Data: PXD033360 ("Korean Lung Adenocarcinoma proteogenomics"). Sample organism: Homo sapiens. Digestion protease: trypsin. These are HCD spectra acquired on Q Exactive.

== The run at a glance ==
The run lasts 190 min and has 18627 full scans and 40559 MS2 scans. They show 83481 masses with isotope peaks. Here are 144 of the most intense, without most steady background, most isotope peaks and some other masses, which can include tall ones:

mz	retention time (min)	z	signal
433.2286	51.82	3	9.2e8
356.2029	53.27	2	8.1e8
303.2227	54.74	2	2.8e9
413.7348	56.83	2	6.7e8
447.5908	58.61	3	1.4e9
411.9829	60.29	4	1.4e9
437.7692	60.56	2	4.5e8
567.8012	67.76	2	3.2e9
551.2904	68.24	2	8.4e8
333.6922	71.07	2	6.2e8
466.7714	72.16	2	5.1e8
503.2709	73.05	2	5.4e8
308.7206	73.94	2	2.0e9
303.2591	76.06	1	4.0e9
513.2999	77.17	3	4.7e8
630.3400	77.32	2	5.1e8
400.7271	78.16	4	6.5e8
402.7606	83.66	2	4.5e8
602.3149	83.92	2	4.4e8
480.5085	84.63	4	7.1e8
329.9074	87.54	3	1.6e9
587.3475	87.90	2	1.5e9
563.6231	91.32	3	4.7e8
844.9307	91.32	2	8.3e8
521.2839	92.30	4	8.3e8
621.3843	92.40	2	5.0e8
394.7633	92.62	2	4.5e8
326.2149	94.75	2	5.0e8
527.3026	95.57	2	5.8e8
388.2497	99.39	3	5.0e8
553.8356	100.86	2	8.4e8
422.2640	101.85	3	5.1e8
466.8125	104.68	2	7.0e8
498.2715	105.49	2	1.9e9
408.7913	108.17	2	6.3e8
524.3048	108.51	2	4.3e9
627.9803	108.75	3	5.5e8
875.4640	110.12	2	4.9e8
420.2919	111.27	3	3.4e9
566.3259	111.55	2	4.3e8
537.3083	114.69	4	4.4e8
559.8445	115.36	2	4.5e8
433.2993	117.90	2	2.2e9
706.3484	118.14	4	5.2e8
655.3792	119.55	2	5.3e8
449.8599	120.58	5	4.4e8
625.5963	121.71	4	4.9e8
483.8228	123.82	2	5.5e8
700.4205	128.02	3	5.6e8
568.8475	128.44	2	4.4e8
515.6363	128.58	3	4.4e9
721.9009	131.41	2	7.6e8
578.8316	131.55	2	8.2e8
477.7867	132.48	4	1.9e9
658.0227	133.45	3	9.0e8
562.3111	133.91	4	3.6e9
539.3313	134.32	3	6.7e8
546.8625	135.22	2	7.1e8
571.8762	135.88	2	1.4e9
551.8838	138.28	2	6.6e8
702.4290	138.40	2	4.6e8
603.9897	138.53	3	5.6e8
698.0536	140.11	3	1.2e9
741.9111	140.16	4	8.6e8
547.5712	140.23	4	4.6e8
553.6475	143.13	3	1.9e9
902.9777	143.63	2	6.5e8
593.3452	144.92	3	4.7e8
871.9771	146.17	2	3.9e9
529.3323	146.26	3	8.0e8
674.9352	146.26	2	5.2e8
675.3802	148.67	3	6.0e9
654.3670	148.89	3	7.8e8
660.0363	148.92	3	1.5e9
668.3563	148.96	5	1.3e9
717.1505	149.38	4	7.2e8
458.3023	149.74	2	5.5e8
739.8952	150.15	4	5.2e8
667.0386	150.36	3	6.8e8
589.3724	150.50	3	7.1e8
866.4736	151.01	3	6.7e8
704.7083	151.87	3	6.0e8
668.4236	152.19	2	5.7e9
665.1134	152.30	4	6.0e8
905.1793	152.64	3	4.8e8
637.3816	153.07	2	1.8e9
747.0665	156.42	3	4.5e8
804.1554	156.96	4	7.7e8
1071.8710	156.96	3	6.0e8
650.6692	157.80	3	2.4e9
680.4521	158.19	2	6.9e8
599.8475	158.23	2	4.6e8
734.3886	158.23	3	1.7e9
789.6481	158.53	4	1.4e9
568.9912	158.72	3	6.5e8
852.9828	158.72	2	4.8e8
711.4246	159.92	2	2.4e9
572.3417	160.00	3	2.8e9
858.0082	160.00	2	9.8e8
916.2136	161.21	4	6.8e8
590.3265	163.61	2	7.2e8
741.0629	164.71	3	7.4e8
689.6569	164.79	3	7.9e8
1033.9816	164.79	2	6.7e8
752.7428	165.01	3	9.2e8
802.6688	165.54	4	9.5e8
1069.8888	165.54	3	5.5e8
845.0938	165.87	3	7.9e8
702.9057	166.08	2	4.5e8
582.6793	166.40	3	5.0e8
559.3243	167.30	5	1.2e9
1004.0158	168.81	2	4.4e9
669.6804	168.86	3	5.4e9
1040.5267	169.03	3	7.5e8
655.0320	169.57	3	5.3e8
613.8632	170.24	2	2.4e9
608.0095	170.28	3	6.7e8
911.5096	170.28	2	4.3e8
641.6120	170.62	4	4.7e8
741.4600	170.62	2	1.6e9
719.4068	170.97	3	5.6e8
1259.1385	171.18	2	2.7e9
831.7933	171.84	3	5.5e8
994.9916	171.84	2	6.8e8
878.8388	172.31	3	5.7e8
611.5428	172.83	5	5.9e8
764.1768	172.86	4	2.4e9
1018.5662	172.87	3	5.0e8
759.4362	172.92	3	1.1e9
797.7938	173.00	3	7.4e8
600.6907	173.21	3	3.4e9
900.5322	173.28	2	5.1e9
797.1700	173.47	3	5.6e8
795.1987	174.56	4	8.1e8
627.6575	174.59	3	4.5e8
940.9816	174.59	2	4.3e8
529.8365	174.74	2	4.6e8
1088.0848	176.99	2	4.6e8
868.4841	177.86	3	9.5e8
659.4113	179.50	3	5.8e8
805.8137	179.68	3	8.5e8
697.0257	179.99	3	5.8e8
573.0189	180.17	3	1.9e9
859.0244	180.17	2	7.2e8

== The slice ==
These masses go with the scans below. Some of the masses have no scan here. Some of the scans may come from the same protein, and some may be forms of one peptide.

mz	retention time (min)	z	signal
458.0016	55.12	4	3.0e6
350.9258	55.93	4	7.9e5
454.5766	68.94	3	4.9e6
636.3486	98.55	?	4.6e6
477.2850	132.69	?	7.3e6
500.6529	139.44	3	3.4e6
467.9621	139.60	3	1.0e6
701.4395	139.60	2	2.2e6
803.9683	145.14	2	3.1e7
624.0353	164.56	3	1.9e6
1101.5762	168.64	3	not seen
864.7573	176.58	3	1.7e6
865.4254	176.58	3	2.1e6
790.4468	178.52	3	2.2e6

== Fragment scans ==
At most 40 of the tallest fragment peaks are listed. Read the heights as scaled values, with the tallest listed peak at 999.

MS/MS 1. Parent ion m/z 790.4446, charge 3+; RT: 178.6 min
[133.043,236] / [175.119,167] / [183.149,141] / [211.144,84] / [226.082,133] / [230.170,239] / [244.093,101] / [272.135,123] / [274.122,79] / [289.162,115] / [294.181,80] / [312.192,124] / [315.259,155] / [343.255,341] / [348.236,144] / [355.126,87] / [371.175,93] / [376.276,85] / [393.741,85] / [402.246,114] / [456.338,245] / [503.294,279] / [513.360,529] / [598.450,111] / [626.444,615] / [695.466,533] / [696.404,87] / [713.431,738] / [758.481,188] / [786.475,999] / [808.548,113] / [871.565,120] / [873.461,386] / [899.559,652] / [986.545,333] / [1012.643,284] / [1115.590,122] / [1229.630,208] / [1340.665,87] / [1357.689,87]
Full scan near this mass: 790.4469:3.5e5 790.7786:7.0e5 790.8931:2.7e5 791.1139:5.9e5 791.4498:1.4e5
Fragment assignments: Imm-C(cam) (133.043) | y1 (175.119) | internal-PI-CO (183.149) | internal-PI (211.144) | internal-NE-H2O (226.082) | whole tag (230.170) | internal-NE (244.093) | y2-NH3 (272.135) | internal-LC[+57.0215] (274.122) | y2 (289.162) | internal-PIT-H2O (294.181) | internal-PIT (312.192) | a1 (315.259) | b1 (343.255) | internal-LC[+57.0215]P (371.175) | y3 (402.246) | b2 (456.338) | y4 (503.294) | b3 (513.360) | a4 (598.450) | b4 (626.444) | y6-NH3 (696.404) | y6 (713.431) | a5 (758.481) | b5 (786.475) | a6 (871.565) | y7 (873.461) | b6 (899.559) | y8 (986.545) | b7 (1012.643) | y9 (1115.590) | y10 (1229.630) | y11-NH3 (1340.665) | y11 (1357.689)
Suggested sequence: [+229.1629]-ILGLC[+57.0215]LLQNELC[+57.0215]PITLNR
Posterior probability: 99%
Source protein: E3 ubiquitin-protein ligase UBR5 (UBR5, O95071)

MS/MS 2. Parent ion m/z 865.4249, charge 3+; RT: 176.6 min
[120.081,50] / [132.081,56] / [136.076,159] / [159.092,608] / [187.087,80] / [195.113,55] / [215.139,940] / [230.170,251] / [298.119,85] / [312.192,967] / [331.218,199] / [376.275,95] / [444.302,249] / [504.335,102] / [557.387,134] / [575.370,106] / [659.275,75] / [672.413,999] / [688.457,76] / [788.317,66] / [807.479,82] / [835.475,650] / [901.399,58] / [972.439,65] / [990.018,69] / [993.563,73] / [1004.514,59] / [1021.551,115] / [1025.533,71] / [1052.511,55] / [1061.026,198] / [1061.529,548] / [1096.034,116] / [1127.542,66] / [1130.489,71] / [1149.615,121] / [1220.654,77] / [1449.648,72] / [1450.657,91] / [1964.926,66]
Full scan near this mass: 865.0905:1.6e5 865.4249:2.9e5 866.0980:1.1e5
Fragment assignments: Imm-Y (136.076) | Imm-W (159.092) | internal-PP (195.113) | y2 (215.139) | whole tag (230.170) | y3 (312.192) | b1 (331.218) | b2 (444.302) | b3 (557.387) | b4 (672.413) | a5 (807.479) | b5 (835.475) | a6 (993.563) | b6 (1021.551) | b16-NH3++ (1052.511) | b16++ (1061.026) | b16++ isotope (1061.529) | y10 (1130.489) | b7 (1149.615) | b8 (1220.654)
Suggested sequence: [+229.1629]-TLLDYWQALENSRGEDC[+57.0215]PPV selected as M+2
Posterior probability: 99%
Source protein: Beta-1,3-galactosyltransferase 5 (B3GALT5, Q9Y2C3)

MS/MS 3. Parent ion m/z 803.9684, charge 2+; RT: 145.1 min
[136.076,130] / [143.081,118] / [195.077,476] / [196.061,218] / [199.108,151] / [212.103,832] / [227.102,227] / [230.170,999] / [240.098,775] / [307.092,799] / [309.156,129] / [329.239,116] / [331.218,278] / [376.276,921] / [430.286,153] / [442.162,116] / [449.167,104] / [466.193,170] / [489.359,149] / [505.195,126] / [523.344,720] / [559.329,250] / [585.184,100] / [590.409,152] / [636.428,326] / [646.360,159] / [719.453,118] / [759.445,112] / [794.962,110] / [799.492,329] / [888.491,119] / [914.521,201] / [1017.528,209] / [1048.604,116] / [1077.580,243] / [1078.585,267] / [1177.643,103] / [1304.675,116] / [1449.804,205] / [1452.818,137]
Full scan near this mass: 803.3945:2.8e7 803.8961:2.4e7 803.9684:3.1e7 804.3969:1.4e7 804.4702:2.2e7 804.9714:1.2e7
Fragment assignments: whole tag (230.170) | b1 (331.218) | y1 (376.276) | b2 (430.286) | y2 (489.359) | b3 (559.329) | y3 (590.409) | b4 (646.360) | y4 (719.453) | b5 (759.445) | precursor-H2O++ (794.962) | b6 (888.491) | b7 (1017.528) | y7 (1048.604) | y8 (1177.643)
Suggested sequence: [+229.1629]-TVESLEETLK[+229.1629]
Posterior probability: 99%
Source protein: Prostaglandin reductase 1 (PTGR1, Q14914)

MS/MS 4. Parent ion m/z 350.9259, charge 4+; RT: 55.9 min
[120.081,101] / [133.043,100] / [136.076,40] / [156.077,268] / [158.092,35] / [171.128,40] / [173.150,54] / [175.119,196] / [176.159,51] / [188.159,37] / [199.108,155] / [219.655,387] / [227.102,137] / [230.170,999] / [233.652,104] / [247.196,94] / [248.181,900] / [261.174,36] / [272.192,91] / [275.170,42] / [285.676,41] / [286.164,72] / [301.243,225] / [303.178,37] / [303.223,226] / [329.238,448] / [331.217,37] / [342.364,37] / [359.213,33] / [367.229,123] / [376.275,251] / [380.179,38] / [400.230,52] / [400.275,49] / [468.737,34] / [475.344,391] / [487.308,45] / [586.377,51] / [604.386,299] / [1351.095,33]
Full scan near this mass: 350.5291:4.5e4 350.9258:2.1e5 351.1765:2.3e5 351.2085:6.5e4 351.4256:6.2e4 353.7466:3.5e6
Fragment assignments: none
Suggested sequence: unknown

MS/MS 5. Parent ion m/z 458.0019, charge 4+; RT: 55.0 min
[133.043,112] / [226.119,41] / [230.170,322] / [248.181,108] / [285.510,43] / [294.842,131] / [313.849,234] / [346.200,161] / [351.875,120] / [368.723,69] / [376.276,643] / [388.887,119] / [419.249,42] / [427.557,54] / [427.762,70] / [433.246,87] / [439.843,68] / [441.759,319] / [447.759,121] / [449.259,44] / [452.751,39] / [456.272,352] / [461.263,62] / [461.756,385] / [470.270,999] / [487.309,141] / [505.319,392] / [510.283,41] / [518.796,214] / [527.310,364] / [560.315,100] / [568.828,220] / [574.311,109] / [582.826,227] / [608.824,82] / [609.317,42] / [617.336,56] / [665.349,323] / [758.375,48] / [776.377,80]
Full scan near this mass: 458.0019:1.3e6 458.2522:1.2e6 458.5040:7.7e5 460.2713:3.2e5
Fragment assignments: Imm-C(cam) (133.043) | internal-PQ (226.119) | whole tag (230.170) | b6+++ (294.842) | b7+++ (313.849) | b8+++ (346.200) | b5-NH3++ (368.723) | y1 (376.276) | b9+++ (388.887) | b6-NH3++ (433.246) | b6++ (441.759) | b7-H2O++ (461.263) | b7-NH3++ (461.756) | b7++ (470.270) | y2-H2O (487.309) | y2 (505.319) | b8-NH3++ (510.283) | b8++ (518.796) | b9-NH3++ (574.311) | b9++ (582.826) | y3 (665.349) | y4-NH3 (776.377)
Suggested sequence: [+229.1629]-RRPGGEGPQC[+57.0215]EK[+229.1629]
Posterior probability: 99%
Source protein: Histone PARylation factor 1 (HPF1, Q9NWY4)

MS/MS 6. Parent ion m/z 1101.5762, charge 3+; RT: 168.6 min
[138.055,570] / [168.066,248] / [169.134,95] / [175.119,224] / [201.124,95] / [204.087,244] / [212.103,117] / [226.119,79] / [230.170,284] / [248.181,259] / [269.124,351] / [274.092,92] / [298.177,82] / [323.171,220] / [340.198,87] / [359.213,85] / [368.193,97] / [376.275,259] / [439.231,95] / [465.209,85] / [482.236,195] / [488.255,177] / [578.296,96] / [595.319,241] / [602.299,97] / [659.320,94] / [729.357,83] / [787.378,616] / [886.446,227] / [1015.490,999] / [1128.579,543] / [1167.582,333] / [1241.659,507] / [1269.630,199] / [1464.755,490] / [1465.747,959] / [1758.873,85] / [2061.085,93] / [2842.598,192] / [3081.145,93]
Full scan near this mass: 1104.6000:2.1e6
Fragment assignments: y1 (175.119) | internal-VT (201.124) | internal-PN (212.103) | internal-PQ (226.119) | whole tag (230.170) | internal-PNG (269.124) | internal-PVT (298.177) | b1 (359.213) | internal-PNGV (368.193) | internal-PQNV (439.231) | internal-PNGVN (482.236) | b2 (488.255) | internal-PNGVNI (595.319) | b4 (602.299) | b5 (659.320) | y5 (729.357) | b6 (787.378) | b7 (886.446) | b8 (1015.490) | b9 (1128.579) | y9 (1167.582) | b10 (1241.659) | y12 (1464.755) | y12 isotope (1465.747)
Suggested sequence: [+229.1629]-EEGGGQVELIPNGVNIPVTPQNVYEYVR selected as M+3
Posterior probability: 65%
Alternatives: [+229.1629]-EEGGGQVELIPN[+0.9840]GVNIPVTPQNVYEYVR selected as M+2 (confidence 20%); something unlisted (confidence 15%)
Source protein: E3 ubiquitin-protein ligase UBR5 (UBR5, O95071)

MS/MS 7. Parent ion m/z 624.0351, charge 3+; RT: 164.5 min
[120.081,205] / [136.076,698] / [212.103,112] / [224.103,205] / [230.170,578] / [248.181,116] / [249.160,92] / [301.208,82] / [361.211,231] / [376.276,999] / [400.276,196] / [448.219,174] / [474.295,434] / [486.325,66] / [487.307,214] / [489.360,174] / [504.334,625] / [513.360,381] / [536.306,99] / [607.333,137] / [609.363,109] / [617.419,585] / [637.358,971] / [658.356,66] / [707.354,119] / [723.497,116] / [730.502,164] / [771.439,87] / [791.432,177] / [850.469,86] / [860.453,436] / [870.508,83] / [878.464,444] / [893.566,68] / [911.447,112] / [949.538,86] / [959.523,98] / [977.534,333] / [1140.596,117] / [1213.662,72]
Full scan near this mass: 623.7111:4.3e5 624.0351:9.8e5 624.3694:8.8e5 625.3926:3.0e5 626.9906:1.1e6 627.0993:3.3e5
Fragment assignments: Imm-Y (136.076) | whole tag (230.170) | b1 (361.211) | y1 (376.276) | b2 (474.295) | y2-H2O (486.325) | y2-NH3 (487.307) | y2 (504.334) | a3 (609.363) | y3 (617.419) | b3 (637.358) | y4 (730.502) | b5 (791.432) | a6 (850.469) | b6-H2O (860.453) | b6 (878.464) | y5 (893.566) | a7 (949.538) | b7-H2O (959.523) | b7 (977.534) | b8 (1140.596)
Suggested sequence: [+229.1629]-MLYPGSVYLLQK[+229.1629]
Posterior probability: 99%
Source protein: Phosphatidylserine lipase ABHD16A (ABHD16A, O95870)

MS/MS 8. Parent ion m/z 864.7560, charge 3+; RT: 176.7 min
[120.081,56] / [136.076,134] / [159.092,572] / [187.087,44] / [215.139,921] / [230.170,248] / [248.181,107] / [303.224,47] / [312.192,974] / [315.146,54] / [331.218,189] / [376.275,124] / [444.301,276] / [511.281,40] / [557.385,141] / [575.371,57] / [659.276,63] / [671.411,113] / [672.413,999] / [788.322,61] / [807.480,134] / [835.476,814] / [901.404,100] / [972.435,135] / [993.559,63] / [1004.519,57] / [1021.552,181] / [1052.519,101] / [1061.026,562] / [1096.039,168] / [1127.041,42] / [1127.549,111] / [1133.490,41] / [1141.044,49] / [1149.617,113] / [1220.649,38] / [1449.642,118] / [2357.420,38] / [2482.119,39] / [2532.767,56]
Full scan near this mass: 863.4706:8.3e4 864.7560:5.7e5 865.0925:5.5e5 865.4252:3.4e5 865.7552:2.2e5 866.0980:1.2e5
Fragment assignments: Imm-Y (136.076) | Imm-W (159.092) | y2 (215.139) | whole tag (230.170) | a1 (303.224) | y3 (312.192) | internal-WQ (315.146) | b1 (331.218) | b2 (444.301) | b3 (557.385) | b4 (672.413) | a5 (807.480) | b5 (835.476) | a6 (993.559) | b6 (1021.552) | b16-NH3++ (1052.519) | b16++ (1061.026) | b17++ (1141.044) | b7 (1149.617) | b8 (1220.649)
Suggested sequence: [+229.1629]-TLLDYWQALENSRGEDC[+57.0215]PPV
Posterior probability: 99%
Source protein: Beta-1,3-galactosyltransferase 5 (B3GALT5, Q9Y2C3)

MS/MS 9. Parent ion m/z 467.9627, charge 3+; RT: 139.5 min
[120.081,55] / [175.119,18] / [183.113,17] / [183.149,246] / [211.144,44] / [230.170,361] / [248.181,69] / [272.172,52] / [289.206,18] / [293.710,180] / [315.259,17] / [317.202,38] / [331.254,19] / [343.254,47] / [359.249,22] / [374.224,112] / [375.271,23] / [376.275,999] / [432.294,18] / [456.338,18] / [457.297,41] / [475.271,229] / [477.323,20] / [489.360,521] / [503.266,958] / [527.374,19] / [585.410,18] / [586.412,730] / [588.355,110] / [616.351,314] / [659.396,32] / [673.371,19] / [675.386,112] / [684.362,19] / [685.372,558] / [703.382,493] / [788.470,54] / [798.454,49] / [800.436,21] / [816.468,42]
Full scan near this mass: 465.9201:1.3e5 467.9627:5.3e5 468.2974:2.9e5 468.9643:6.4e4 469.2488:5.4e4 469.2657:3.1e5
Fragment assignments: internal-LP-CO (183.149) | internal-LP (211.144) | whole tag (230.170) | a1 (289.206) | y3++ (293.710) | b1 (317.202) | y1-NH3 (359.249) | b2 (374.224) | y1 (376.275) | a3 (475.271) | y2 (489.360) | b3 (503.266) | y3 (586.412) | a4 (588.355) | b4 (616.351) | a5 (675.386) | b5-H2O (685.372) | b5 (703.382) | a6 (788.470) | b6-H2O (798.454) | b6 (816.468)
Suggested sequence: [+229.1629]-SGEISLPIK[+229.1629]
Posterior probability: 99%
Source protein: Myocardin-related transcription factor B (MRTFB, Q9ULH7)

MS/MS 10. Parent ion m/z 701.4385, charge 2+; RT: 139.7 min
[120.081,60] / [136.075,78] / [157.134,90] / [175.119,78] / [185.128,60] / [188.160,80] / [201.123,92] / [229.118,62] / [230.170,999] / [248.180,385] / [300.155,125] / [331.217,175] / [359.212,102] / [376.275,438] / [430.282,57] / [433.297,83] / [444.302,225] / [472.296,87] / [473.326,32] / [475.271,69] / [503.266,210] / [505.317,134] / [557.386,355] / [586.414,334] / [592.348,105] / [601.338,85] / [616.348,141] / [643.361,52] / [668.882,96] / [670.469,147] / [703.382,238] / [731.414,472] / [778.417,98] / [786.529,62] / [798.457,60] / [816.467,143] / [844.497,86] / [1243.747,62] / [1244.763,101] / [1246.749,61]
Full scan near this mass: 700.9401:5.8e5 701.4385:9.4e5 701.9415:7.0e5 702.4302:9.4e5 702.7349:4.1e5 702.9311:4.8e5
Same neutral mass as scan 9, at another charge and at about the same time. Shared peaks include scan 9's b3, b4, b5, b6, y1 and y3.
Fragment assignments: whole tag (230.170) | internal-GEI (300.155) | y1 (376.275) | a3 (475.271) | b3 (503.266) | y3 (586.414) | b4 (616.348) | b5 (703.382) | y5 (786.529) | b6-H2O (798.457) | b6 (816.467)
Suggested sequence: [+229.1629]-SGEISLPIK[+229.1629]
Posterior probability: 99%
Source protein: Myocardin-related transcription factor B (MRTFB, Q9ULH7)

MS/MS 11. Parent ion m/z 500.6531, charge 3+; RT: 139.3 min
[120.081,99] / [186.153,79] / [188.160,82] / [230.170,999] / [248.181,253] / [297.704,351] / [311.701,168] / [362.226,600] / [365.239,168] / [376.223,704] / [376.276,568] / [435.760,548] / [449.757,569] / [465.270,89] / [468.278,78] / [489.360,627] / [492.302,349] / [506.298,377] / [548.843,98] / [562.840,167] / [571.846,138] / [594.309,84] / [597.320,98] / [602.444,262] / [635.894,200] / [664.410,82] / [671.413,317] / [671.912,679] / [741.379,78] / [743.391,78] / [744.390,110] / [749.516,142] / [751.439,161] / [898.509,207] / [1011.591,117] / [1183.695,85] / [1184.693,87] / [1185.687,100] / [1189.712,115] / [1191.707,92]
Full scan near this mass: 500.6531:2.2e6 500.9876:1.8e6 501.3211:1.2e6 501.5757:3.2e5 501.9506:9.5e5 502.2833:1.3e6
Fragment assignments: Imm-F (120.081) | whole tag (230.170) | b5++ (376.223) | y1 (376.276) | b6++ (449.757) | y2 (489.360) | b7++ (506.298) | b8++ (562.840) | y8++ (571.846) | y3 (602.444) | y4 (749.516) | b5 (751.439) | b6 (898.509) | b7 (1011.591)
Suggested sequence: K[+229.1629]ANAHFILK[+229.1629]
Posterior probability: 50%
Alternatives: [+229.1629]-KANAHFILK[+229.1629] (confidence 35%); something unlisted (confidence 15%)
Source protein: E3 ubiquitin-protein ligase UBR5 (UBR5, O95071)

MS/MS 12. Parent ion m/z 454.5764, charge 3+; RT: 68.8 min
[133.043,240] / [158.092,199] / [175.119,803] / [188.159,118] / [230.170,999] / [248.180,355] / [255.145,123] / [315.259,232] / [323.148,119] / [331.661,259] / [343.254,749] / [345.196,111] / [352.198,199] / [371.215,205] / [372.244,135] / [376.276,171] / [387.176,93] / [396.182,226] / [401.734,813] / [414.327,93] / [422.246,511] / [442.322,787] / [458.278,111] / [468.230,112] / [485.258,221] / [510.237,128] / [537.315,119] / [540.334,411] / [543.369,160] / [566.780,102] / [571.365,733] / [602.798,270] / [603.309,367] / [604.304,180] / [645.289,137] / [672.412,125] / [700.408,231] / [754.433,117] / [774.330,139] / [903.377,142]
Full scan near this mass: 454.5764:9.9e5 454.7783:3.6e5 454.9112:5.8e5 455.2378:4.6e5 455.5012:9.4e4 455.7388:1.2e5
Fragment assignments: Imm-C(cam) (133.043) | y1-NH3 (158.092) | y1 (175.119) | whole tag (230.170) | a1 (315.259) | y5-NH3++ (323.148) | y5++ (331.661) | b1 (343.254) | y3-NH3 (371.215) | y6-H2O++ (387.176) | y6++ (396.182) | a2 (414.327) | b2 (442.322) | y4-NH3 (485.258) | y8++ (510.237) | a3 (543.369) | b3 (571.365) | y5-NH3 (645.289) | a4 (672.412) | b4 (700.408) | y6-NH3 (774.330) | y7-NH3 (903.377)
Suggested sequence: [+229.1629]-LVEEC[+57.0215]NGRR
Posterior probability: 99%
Source protein: Phosphatidylserine lipase ABHD16A (ABHD16A, O95870)

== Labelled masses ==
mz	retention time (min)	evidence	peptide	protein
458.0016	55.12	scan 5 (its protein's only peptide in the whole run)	[+229.1629]-RRPGGEGPQC[+57.0215]EK[+229.1629]	HPF1 (rests on one peptide)
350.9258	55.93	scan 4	no label	-
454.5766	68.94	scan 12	[+229.1629]-LVEEC[+57.0215]NGRR	ABHD16A
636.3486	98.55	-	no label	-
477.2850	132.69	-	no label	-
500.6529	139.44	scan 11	K[+229.1629]ANAHFILK[+229.1629] (site uncertain)	UBR5
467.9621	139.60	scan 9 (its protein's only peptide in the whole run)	[+229.1629]-SGEISLPIK[+229.1629]	MRTFB (rests on one peptide)
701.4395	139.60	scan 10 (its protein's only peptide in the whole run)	[+229.1629]-SGEISLPIK[+229.1629]	MRTFB (rests on one peptide)
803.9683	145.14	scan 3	[+229.1629]-TVESLEETLK[+229.1629]	PTGR1
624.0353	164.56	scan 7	[+229.1629]-MLYPGSVYLLQK[+229.1629]	ABHD16A
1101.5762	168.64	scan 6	[+229.1629]-EEGGGQVELIPNGVNIPVTPQNVYEYVR selected as M+3 (uncertain)	UBR5
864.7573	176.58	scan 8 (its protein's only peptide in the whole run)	[+229.1629]-TLLDYWQALENSRGEDC[+57.0215]PPV	B3GALT5 (rests on one peptide)
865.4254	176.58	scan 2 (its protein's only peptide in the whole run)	[+229.1629]-TLLDYWQALENSRGEDC[+57.0215]PPV selected as M+2	B3GALT5 (rests on one peptide)
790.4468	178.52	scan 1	[+229.1629]-ILGLC[+57.0215]LLQNELC[+57.0215]PITLNR	UBR5

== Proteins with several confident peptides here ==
- Scans 1, 6 and 11: 3 peptides of E3 ubiquitin-protein ligase UBR5 (UBR5, O95071). These scans cover residues 1082-1090, 2535-2552 and 2609-2636 of its 2799 residues.
- Scans 7 and 12: 2 peptides of Phosphatidylserine lipase ABHD16A (ABHD16A, O95870). These scans cover residues 220-231 and 244-252 of its 558 residues.